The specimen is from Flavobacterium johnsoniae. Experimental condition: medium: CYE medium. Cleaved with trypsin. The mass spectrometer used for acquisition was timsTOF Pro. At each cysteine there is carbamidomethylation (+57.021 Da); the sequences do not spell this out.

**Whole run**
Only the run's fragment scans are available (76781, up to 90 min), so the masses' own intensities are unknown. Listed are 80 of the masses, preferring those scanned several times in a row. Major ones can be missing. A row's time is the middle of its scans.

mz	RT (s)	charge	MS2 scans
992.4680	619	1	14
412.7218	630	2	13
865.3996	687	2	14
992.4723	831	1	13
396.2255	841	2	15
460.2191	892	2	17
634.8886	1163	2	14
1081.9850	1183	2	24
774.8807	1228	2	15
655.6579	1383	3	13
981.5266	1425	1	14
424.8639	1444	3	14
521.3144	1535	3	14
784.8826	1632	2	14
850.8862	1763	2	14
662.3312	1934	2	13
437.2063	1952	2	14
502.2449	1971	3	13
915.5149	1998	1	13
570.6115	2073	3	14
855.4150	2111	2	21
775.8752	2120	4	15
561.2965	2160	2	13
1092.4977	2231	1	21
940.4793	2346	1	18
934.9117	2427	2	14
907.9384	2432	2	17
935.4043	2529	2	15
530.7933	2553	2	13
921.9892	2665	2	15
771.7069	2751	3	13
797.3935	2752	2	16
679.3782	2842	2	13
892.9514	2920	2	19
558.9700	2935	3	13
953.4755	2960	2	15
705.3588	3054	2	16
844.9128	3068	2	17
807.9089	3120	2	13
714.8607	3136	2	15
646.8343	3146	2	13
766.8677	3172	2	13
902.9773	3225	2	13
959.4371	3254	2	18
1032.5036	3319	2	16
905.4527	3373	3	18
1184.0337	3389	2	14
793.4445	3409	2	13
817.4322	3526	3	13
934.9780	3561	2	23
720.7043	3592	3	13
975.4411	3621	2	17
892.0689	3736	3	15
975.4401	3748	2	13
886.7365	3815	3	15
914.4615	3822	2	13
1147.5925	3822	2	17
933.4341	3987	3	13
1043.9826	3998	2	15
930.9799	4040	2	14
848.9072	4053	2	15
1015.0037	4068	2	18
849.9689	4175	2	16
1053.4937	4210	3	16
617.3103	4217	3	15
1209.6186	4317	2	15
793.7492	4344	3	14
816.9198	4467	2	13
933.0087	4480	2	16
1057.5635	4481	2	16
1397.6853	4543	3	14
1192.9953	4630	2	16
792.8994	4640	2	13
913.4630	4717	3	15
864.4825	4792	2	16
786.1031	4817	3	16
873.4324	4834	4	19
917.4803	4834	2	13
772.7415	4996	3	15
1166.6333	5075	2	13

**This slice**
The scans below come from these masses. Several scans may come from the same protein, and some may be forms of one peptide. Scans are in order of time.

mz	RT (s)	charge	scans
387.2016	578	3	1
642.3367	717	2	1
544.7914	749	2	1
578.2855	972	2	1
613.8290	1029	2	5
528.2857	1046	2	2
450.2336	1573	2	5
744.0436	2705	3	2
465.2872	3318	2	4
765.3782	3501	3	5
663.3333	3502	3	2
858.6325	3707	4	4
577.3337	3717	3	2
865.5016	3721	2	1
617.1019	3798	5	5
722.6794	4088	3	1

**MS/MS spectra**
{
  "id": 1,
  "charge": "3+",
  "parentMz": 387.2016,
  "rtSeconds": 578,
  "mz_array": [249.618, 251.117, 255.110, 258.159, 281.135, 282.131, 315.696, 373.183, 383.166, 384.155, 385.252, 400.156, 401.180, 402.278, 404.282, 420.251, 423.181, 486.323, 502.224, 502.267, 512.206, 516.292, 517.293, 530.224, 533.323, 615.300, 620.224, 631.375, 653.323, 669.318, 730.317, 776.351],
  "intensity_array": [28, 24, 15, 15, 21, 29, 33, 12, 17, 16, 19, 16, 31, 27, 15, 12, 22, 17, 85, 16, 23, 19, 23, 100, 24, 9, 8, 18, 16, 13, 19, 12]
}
Best candidate: DREEPMKVR
Reliability: almost certain, 99%
Runners-up: none found
Ion assignments: 530.224 -> b4+, 315.696 -> y5++, 401.180 -> b3+, 402.278 -> y3+, 533.323 -> y4+, 512.206 -> b4-H2O+, 385.252 -> y3-NH3+, 516.292 -> y4-NH3+, 383.166 -> b3-H2O+, 384.155 -> b3-NH3+, 255.110 -> b2-NH3+, 373.183 -> a3+

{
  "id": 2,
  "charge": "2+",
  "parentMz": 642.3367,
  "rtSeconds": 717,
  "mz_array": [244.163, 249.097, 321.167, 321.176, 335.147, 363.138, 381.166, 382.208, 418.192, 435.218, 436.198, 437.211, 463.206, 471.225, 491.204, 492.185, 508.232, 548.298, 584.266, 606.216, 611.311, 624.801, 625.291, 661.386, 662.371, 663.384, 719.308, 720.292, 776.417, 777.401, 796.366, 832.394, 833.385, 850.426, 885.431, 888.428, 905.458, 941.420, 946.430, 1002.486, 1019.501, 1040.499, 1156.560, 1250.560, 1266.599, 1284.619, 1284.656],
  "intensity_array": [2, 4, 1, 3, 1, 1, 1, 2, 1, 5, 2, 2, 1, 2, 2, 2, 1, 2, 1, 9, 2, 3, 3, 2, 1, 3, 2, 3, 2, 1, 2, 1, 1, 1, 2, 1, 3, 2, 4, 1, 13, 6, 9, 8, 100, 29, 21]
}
Best candidate: KGVNPDSNEVPK
Reliability: highly likely, 90%
Runners-up: none found
Ion assignments: 1040.499 -> b10+, 885.431 -> y8+, 611.311 -> b6+, 382.208 -> b4-NH3+, 941.420 -> b9+, 244.163 -> y2+, 471.225 -> b9++
Probable co-eluting peptide: QHNQDLINSSK, 2+, precursor 642.32. Ions: 321.176 -> y3+, 435.218 -> y4+, 548.298 -> y5+, 661.386 -> y6+, 776.417 -> y7+

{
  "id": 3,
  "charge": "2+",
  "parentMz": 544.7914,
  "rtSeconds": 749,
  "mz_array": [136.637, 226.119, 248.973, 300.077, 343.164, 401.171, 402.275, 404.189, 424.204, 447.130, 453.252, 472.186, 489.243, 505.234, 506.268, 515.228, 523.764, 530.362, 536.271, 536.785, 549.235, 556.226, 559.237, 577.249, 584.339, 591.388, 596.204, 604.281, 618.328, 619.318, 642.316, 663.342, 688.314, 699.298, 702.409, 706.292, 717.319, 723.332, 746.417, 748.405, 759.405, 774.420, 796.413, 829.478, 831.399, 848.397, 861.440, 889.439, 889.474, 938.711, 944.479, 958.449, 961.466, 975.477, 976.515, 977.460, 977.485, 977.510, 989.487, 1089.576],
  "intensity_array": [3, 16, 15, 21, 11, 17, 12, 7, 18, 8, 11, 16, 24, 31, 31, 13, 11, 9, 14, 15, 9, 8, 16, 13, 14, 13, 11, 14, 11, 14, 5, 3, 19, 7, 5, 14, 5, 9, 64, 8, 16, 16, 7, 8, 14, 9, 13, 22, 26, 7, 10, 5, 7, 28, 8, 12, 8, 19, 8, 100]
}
Best candidate: INDKLSQDR
Reliability: almost certain, 99%
Runners-up: none found
Ion assignments: 746.417 -> y6+, 505.234 -> y4+, 975.477 -> y8+, 401.171 -> y3-NH3+, 584.339 -> b5+, 536.271 -> parent-NH3++, 861.440 -> y7+, 343.164 -> b3+, 453.252 -> b4-H2O+, 618.328 -> y5+, 958.449 -> y8-NH3+

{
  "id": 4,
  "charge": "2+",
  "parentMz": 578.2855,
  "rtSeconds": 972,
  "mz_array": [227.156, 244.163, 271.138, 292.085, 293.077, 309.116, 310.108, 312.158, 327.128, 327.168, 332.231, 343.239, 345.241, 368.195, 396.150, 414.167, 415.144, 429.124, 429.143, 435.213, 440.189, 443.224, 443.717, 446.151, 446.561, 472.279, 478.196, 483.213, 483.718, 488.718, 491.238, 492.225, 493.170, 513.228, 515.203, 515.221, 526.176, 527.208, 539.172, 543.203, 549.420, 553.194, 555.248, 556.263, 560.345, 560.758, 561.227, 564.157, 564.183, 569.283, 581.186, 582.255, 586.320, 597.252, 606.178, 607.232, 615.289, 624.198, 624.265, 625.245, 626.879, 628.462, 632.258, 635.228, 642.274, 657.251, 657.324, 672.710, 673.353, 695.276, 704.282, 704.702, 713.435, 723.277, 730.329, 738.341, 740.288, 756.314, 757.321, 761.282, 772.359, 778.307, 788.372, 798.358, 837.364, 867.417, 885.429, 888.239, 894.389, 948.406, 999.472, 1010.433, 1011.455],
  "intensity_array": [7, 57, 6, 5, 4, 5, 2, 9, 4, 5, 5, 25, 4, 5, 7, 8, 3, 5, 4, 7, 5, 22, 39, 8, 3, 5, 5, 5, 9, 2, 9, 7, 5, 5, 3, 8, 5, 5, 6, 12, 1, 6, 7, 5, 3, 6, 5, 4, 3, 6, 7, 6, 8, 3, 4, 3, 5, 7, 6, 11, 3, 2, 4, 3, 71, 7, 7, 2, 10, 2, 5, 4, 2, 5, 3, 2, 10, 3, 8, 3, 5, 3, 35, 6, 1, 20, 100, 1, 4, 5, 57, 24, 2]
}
Relative to scan 2, this peptide measures about 128.10 Da lighter. Shared peaks include that scan's y2+ and y8+. Shifted by that mass: that scan's b6+ to 483.213 (b5+ here).
Best candidate: GVNPDSNEVPK
Reliability: almost certain, 99%
Runners-up: none found
Ion assignments: 885.429 -> y8+, 642.274 -> int. PDSNEV, 999.472 -> y9+, 244.163 -> y2+, 788.372 -> y7+, 343.239 -> y3+, 443.224 -> y8++, 867.417 -> y8-H2O+, 543.203 -> int. PDSNE, 673.353 -> y6+, 491.238 -> y9-H2O++, 446.151 -> int. DSNE, 586.320 -> y5+, 271.138 -> b3+, 569.283 -> parent-H2O++, 368.195 -> b4+, 483.213 -> b5+, 472.279 -> y4+, 894.389 -> b9-H2O+, 327.128 -> int. NPD

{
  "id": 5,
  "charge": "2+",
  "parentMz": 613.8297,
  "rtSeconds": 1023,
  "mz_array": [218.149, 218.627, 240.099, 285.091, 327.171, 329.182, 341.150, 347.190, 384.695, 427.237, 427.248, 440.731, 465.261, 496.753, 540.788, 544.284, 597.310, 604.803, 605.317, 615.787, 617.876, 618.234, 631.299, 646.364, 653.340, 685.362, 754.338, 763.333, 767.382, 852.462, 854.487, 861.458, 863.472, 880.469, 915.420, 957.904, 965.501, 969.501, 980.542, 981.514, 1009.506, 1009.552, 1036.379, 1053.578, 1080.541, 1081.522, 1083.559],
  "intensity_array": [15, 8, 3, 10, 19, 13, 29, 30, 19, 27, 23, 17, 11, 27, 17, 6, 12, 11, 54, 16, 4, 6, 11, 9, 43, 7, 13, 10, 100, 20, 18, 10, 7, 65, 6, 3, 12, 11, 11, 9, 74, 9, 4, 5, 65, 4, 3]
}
Best candidate: RGVNPENLEAK
Reliability: almost certain, 99%
Runners-up: none found
Ion assignments: 767.382 -> b7+, 1009.506 -> b9+, 1080.541 -> b10+, 880.469 -> b8+, 605.317 -> parent-NH3++, 653.340 -> b6+, 347.190 -> y3+, 427.237 -> b4+, 496.753 -> b9-NH3++, 852.462 -> a8+, 327.171 -> b6++, 440.731 -> b8++, 218.149 -> y2+, 329.182 -> y3-H2O+, 981.514 -> a9+, 685.362 -> y6-H2O+

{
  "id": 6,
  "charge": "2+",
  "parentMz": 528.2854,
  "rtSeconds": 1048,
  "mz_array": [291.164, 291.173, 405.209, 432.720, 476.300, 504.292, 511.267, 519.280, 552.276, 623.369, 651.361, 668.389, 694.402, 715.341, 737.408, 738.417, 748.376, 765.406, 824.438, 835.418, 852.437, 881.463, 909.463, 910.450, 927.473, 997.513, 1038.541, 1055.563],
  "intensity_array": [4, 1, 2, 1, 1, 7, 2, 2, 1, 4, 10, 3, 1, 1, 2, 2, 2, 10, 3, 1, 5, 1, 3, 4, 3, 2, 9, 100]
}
Best candidate: RAIYFNSGK
Reliability: almost certain, 99%
Runners-up: none found
Ion assignments: 1055.563 -> parent+, 651.361 -> b5+, 765.406 -> b6+, 504.292 -> b4+, 852.437 -> b7+, 291.164 -> y3+, 623.369 -> a5+, 824.438 -> a7+, 909.463 -> b8+, 405.209 -> y4+, 519.280 -> parent-H2O++, 748.376 -> b6-NH3+, 737.408 -> a6+, 715.341 -> y6+, 881.463 -> a8+, 552.276 -> y5+, 476.300 -> a4+, 835.418 -> b7-NH3+

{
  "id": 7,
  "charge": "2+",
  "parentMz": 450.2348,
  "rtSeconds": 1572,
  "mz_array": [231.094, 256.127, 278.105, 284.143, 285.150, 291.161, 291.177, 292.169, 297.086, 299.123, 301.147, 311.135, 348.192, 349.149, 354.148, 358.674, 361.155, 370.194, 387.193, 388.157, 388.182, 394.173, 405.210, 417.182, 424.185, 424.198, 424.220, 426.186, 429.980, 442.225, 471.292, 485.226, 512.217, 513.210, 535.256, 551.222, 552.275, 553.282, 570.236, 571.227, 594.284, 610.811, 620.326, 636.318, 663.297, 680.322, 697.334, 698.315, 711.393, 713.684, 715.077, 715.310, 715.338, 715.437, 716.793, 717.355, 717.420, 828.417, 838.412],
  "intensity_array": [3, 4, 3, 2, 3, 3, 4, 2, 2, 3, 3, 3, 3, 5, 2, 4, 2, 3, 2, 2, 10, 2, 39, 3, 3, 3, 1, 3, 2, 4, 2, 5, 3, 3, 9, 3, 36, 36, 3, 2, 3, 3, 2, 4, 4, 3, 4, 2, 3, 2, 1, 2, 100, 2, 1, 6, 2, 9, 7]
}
Compared with scan 6, this peptide measures about 156.10 Da lighter. Recurring here: scan 6's y3+, y4+, y5+ and y6+. Shifted by that mass: scan 6's b4+ to 348.192 (b3+ here).
Best candidate: AIYFNSGK
Reliability: almost certain, 99%
Runners-up: none found
Ion assignments: 715.338 -> y6+, 405.210 -> y4+, 552.275 -> y5+, 388.182 -> y4-NH3+, 535.256 -> y5-NH3+, 828.417 -> y7+, 349.149 -> int. FNS, 697.334 -> y6-H2O+, 291.161 -> y3+, 348.192 -> b3+, 311.135 -> int. YF, 387.193 -> y4-H2O+, 698.315 -> y6-NH3+, 424.220 -> int. IYF

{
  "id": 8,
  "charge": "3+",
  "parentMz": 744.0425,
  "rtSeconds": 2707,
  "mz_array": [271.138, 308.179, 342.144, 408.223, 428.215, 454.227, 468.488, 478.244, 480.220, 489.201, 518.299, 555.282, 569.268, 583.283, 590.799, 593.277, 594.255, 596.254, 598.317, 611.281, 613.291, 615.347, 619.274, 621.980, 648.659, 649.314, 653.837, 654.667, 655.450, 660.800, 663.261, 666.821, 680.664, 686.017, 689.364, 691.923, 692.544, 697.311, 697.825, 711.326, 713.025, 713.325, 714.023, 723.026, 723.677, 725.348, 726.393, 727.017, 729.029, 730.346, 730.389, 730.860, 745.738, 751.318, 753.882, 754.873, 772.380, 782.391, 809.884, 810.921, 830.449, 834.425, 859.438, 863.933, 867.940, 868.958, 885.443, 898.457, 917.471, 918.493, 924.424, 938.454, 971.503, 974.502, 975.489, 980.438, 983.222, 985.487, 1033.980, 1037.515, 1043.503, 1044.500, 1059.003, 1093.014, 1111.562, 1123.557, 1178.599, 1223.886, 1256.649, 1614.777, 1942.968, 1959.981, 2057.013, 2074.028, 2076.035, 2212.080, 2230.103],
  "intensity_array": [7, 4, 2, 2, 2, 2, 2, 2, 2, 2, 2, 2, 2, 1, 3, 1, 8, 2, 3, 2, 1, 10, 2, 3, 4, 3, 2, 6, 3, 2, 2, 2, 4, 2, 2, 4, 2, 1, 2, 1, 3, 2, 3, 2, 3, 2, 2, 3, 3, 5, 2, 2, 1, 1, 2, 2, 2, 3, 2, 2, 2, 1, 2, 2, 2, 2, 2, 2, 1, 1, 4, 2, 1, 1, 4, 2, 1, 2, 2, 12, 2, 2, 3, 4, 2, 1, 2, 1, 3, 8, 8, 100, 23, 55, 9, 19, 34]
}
Best candidate: GVNPENLEAKGFGSSQPVASNK
Reliability: almost certain, 99%
Runners-up: none found
Ion assignments: 1959.981 -> y19+, 2074.028 -> y20+, 2230.103 -> parent+, 2057.013 -> y20-NH3+, 1037.515 -> y20++, 615.347 -> y6+, 1942.968 -> y19-NH3+, 594.255 -> b6-NH3+, 271.138 -> b3+, 308.179 -> y6++, 924.424 -> b9+, 598.317 -> y6-NH3+, 1256.649 -> b12+, 1033.980 -> b21-NH3++, 428.215 -> int. NLEA, 555.282 -> b11++, 985.487 -> b20++, 830.449 -> y8+, 653.837 -> y13++, 753.882 -> y15++, 689.364 -> y14++, 518.299 -> y5+, 1178.599 -> y12+, 611.281 -> b6+, 593.277 -> b6-H2O+, 583.283 -> a6+, 974.502 -> y10+, 917.471 -> y9+, 971.503 -> y19-H2O++

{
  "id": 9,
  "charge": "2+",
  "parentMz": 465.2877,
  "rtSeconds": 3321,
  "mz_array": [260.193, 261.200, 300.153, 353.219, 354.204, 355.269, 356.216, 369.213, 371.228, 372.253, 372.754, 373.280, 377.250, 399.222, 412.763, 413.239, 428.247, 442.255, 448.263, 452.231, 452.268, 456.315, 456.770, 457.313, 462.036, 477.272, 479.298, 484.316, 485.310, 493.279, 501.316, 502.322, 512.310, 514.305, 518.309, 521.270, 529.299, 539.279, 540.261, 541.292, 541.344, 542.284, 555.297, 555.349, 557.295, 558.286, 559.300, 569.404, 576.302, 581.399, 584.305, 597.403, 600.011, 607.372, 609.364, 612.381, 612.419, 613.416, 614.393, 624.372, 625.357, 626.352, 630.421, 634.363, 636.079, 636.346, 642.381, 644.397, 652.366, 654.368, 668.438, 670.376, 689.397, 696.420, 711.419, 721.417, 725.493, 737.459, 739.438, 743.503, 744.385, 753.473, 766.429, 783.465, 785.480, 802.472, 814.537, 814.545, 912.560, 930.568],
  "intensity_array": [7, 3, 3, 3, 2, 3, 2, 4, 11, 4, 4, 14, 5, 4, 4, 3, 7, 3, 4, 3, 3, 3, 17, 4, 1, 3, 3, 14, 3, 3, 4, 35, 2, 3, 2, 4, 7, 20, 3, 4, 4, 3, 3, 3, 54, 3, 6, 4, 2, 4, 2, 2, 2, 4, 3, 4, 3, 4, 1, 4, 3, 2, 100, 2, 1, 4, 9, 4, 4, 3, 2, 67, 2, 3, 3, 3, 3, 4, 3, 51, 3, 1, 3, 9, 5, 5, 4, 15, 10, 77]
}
Best candidate: DAIKEILK
Reliability: almost certain, 98%
Runners-up: none found
Ion assignments: 630.421 -> y5+, 670.376 -> b6+, 557.295 -> b5+, 743.503 -> y6+, 502.322 -> y4+, 539.279 -> b5-H2O+, 456.770 -> parent-NH3++, 373.280 -> y3+, 484.316 -> y4-H2O+, 371.228 -> int. IKE, 642.381 -> a6+, 783.465 -> b7+, 428.247 -> b4+, 260.193 -> y2+, 529.299 -> a5+, 372.253 -> y6++, 814.537 -> y7+, 652.366 -> b6-H2O+, 540.261 -> b5-NH3+, 353.219 -> int. IKE-H2O, 612.419 -> y5-H2O+, 355.269 -> y3-H2O+, 766.429 -> b7-NH3+, 300.153 -> b3+, 725.493 -> y6-H2O+, 356.216 -> int. EIL

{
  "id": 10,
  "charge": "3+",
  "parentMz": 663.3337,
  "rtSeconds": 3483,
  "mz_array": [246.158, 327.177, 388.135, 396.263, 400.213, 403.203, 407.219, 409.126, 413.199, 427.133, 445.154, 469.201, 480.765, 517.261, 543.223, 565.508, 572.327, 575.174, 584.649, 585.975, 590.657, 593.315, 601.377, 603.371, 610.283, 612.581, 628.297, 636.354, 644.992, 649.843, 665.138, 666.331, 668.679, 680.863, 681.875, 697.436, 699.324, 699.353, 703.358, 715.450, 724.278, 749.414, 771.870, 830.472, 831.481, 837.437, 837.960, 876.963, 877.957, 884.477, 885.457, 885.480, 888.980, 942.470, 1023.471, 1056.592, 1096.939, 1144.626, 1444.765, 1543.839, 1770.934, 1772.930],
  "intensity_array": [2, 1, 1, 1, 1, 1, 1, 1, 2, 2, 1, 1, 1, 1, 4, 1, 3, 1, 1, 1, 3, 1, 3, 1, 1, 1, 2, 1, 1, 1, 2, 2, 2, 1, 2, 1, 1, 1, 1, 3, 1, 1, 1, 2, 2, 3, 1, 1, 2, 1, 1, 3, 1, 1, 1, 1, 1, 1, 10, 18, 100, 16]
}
Best candidate: GCPEVSSQALEDLKVQ[Deamidated]AR
Reliability: more likely than not, 70%
Runners-up: GCPEVSSQALEDLKVQAR via the M+1 peak - less likely, 5%
Ion assignments for the leading candidate: 1770.934 -> y16+, 543.223 -> b5+, 837.437 -> y15++, 572.327 -> y10++, 715.450 -> y6+, 628.297 -> int. PEVSSQ, 830.472 -> y7+, 831.481 -> y7+ iso1, 246.158 -> y2+, 636.354 -> y11++, 876.963 -> y16-H2O++

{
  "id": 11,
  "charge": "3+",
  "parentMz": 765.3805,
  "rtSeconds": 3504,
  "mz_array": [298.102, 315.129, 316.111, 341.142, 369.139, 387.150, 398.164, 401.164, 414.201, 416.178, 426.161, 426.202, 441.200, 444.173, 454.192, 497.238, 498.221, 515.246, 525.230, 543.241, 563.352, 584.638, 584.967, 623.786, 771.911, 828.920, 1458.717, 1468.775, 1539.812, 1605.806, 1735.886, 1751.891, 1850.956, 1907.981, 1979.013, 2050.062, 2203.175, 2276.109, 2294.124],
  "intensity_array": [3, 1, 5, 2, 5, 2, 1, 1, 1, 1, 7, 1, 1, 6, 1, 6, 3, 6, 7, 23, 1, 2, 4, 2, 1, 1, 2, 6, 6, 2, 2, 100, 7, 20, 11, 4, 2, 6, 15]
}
Best candidate: EDAAGVPDAPSHFQHTAGLVFK
Reliability: highly likely, 90%
Runners-up: none found
Ion assignments: 1751.891 -> y16+, 543.241 -> b6+, 1907.981 -> y18+, 2294.124 -> parent+, 1979.013 -> y19+, 525.230 -> b6-H2O+, 1850.956 -> y17+, 426.161 -> b5-H2O+, 1539.812 -> y14+, 515.246 -> a6+, 444.173 -> b5+, 1468.775 -> y13+, 369.139 -> b4-H2O+, 316.111 -> b3+, 2050.062 -> y20+, 298.102 -> b3-H2O+, 387.150 -> b4+, 416.178 -> a5+, 563.352 -> y5+, 315.129 -> int. DAAG

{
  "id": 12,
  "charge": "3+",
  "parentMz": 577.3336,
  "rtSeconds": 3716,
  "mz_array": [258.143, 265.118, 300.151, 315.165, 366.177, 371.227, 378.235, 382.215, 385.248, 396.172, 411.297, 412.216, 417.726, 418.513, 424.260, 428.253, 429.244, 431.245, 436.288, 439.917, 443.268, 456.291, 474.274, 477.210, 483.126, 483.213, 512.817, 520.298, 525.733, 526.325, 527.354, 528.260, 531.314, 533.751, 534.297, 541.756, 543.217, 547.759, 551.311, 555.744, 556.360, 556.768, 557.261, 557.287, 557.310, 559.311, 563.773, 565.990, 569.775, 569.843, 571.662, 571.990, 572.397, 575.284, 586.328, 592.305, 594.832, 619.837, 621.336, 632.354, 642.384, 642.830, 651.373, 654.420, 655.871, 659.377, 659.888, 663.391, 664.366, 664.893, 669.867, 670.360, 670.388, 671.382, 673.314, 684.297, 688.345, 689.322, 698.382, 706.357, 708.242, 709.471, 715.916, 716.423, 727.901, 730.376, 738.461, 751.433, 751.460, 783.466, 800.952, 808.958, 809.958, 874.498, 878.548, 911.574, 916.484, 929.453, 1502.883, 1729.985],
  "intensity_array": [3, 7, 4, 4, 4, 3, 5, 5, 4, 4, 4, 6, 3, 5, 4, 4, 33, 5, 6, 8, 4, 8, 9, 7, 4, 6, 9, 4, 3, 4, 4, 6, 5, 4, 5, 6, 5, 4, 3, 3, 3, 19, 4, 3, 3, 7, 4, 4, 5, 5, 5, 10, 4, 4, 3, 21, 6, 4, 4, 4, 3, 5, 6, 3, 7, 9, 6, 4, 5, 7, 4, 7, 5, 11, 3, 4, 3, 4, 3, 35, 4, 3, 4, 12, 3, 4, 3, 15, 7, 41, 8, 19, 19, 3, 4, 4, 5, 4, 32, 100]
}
Best candidate: LDAIKEILKNYPNAK
Reliability: almost certain, 99%
Runners-up: none found
Ion assignments: 1729.985 -> parent+, 783.466 -> b7+, 706.357 -> y6+, 429.244 -> y4+, 592.305 -> y5+, 808.958 -> y14++, 751.433 -> y13++, 474.274 -> y8++, 659.377 -> y11++, 512.817 -> b9++, 651.373 -> b11++, 412.216 -> y4-NH3+, 569.843 -> b10++, 571.662 -> parent-NH3+++, 670.388 -> b6+, 300.151 -> b3+, 315.165 -> y3-NH3+, 689.322 -> y6-NH3+, 575.284 -> y5-NH3+, 715.916 -> y12++, 878.548 -> b8-H2O+, 371.227 -> int. IKE, 417.726 -> y7++, 642.384 -> b11-H2O++, 586.328 -> y10-H2O++

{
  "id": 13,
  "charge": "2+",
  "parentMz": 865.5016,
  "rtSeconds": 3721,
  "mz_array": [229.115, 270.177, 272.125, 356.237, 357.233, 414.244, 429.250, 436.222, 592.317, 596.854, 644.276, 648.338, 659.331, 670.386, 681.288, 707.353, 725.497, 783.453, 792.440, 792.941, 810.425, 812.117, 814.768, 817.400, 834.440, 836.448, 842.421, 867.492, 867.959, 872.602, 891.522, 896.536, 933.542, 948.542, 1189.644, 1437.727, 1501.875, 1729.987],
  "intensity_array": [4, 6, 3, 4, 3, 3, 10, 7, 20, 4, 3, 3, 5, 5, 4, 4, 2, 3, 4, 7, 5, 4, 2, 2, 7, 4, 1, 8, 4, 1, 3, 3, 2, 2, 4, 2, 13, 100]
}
The same neutral mass as scan 12, in a different charge state and at about the same time. The peaks in common include scan 12's b6+, b7+, y4+ and y5+.
Best candidate: LDAIKEILKNYPNAK
Reliability: almost certain, 99%
Runners-up: none found
Ion assignments: 592.317 -> y5+, 1501.875 -> y13+, 429.250 -> y4+, 834.440 -> y7+, 670.386 -> b6+, 1189.644 -> y10+, 229.115 -> b2+, 792.440 -> b14++, 896.536 -> b8+, 783.453 -> b7+, 817.400 -> y7-NH3+

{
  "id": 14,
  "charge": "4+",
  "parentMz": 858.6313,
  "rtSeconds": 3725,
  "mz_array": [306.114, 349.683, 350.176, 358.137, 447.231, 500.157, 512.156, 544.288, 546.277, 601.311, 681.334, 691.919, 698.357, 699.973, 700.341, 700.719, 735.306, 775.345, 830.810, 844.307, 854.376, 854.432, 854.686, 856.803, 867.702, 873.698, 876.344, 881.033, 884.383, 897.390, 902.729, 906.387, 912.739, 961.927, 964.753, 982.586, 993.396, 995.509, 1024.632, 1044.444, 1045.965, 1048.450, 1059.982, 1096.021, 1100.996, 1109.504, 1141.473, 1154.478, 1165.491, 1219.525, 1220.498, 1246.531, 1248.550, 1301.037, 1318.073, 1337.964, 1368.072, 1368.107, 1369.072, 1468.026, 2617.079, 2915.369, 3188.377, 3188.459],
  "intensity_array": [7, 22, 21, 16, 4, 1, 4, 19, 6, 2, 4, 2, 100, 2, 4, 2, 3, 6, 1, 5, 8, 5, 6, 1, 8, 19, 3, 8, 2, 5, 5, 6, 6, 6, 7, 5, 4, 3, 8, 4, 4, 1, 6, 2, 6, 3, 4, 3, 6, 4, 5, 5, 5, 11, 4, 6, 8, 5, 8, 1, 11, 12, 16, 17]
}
Best candidate: ENGGCPFLDADKDGVLDKDDDCPTVPGPASNR
Reliability: highly likely, 90%
Runners-up: none found
Ion assignments: 698.357 -> y7+, 349.683 -> y7++, 544.288 -> y5+, 3188.459 -> y30+, 358.137 -> b4+, 2617.079 -> b24-H2O+, 854.376 -> parent-NH3++++, 681.334 -> y7-NH3+, 447.231 -> y4+, 1318.073 -> b24++, 995.509 -> y10+, 601.311 -> y6+, 1048.450 -> b30+++, 500.157 -> b5-H2O+

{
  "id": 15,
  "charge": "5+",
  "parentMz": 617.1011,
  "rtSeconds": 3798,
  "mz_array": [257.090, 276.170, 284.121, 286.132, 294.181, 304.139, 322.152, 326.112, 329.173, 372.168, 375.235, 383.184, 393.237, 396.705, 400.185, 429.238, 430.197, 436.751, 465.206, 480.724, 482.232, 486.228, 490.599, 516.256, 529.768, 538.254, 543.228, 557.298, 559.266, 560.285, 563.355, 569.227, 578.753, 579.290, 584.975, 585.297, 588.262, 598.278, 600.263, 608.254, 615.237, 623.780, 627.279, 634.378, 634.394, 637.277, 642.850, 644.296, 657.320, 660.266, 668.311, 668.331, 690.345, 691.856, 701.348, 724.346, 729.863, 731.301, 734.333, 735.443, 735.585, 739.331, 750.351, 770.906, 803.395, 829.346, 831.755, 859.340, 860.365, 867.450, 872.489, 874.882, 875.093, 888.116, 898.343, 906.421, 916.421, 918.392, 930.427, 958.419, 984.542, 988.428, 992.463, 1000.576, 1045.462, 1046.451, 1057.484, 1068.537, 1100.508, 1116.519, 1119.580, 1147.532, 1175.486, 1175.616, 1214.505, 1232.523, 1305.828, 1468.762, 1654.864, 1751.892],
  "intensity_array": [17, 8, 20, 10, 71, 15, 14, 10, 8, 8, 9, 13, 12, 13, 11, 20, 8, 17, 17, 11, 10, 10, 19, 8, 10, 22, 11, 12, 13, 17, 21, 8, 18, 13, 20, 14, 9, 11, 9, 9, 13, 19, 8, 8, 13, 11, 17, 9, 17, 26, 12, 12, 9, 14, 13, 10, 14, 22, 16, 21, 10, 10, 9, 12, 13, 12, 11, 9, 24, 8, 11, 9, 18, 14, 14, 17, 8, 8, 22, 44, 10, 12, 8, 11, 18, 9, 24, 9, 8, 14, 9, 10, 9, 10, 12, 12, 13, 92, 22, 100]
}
Against scan 11, this peptide measures about 787.35 Da heavier. Shared peaks include that scan's y5+, y13+ and y16+.
Best candidate: WSVSGDREDAAGVPDAPSHFQHTAGLVFK
Reliability: highly likely, 90%
Runners-up: none found
Ion assignments: 1751.892 -> y16+, 1468.762 -> y13+, 294.181 -> y2+, 1654.864 -> y15+, 735.443 -> y7+, 563.355 -> y5+, 578.753 -> b11-H2O++, 642.850 -> y11++, 436.751 -> y8++, 304.139 -> int. PSH-H2O, 322.152 -> int. PSH, 634.394 -> y6+, 1214.505 -> b12-NH3+, 543.228 -> b10-H2O++, 1000.576 -> y9+, 872.489 -> y8+, 867.450 -> y16-H2O++, 372.168 -> int. SHF, 276.170 -> y2-H2O+

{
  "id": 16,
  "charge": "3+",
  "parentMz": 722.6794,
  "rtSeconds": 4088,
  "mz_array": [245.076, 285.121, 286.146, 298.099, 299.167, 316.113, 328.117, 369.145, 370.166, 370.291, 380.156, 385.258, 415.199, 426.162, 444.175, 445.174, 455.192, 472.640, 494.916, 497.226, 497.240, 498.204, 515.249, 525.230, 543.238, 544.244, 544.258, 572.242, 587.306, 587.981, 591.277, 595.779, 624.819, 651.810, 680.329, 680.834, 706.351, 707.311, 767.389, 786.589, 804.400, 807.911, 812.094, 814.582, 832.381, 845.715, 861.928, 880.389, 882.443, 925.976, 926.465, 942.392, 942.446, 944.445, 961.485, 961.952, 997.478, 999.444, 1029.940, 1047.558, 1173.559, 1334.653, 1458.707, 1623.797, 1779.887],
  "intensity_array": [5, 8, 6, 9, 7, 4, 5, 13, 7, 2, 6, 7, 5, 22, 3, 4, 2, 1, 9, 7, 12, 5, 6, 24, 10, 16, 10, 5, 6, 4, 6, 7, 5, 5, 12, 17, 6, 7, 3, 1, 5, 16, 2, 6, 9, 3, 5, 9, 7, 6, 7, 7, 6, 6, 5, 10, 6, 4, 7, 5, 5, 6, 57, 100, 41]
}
Compared with scan 11, this peptide measures about 128.10 Da lighter. Recurring here: that scan's b3+, b5+ and b6+. Shifted by that mass: that scan's y16+ to 1623.797 (y15+ here), y18+ to 1779.887 (y17+ here).
Best candidate: EDAAGVPDAPSHFQHTAGLVF
Reliability: highly likely, 90%
Runners-up: none found
Ion assignments: 1623.797 -> y15+, 1779.887 -> y17+, 525.230 -> b6-H2O+, 426.162 -> b5-H2O+, 369.145 -> b4-H2O+, 543.238 -> b6+, 298.099 -> b3-H2O+, 925.976 -> y18++, 706.351 -> y13++, 515.249 -> a6+, 942.446 -> b19-H2O++, 245.076 -> b2+, 961.485 -> y19++, 861.928 -> y16++, 316.113 -> b3+, 444.175 -> b5+

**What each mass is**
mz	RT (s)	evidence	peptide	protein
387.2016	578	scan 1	DREEPMKVR	fjo17
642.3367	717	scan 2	KGVNPDSNEVPK	fjo17
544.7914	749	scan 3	INDKLSQDR	OmpA/MotB domain protein (A5FM39)
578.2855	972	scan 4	GVNPDSNEVPK	fjo17
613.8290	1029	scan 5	RGVNPENLEAK	OmpA/MotB domain protein (A5FM39)
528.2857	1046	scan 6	RAIYFNSGK	OmpA/MotB domain protein (A5FM39)
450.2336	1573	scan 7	AIYFNSGK	OmpA/MotB domain protein (A5FM39)
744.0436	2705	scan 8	GVNPENLEAKGFGSSQPVASNK	OmpA/MotB domain protein (A5FM39)
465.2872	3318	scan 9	DAIKEILK	OmpA/MotB domain protein (A5FM39)
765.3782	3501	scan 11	EDAAGVPDAPSHFQHTAGLVFK	OmpA/MotB domain protein (A5FM39)
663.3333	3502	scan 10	GCPEVSSQALEDLKVQ[Deamidated]AR (uncertain)	OmpA/MotB domain protein (A5FM39), if the peptide is right
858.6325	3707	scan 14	ENGGCPFLDADKDGVLDKDDDCPTVPGPASNR	OmpA/MotB domain protein (A5FM39)
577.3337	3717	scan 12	LDAIKEILKNYPNAK	OmpA/MotB domain protein (A5FM39)
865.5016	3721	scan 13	LDAIKEILKNYPNAK	OmpA/MotB domain protein (A5FM39)
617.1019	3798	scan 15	WSVSGDREDAAGVPDAPSHFQHTAGLVFK	OmpA/MotB domain protein (A5FM39)
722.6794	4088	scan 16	EDAAGVPDAPSHFQHTAGLVF	OmpA/MotB domain protein (A5FM39)

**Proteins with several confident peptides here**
- Scans 1, 2 and 4: 3 peptides of Fjo17 (fjo17, Q8KRP1). These scans cover residues 66-77 and 95-103 of its 417 residues.
- Scans 3, 5, 6, 7, 8, 9, 11, 12, 13, 14, 15 and 16: 11 peptides of OmpA/MotB domain protein (Fjoh_0697, A5FM39). These scans cover residues 187-215, 322-353, 371-379, 393-407, 422-430 and 441-463 of its 487 residues. Scan 10 may belong here too.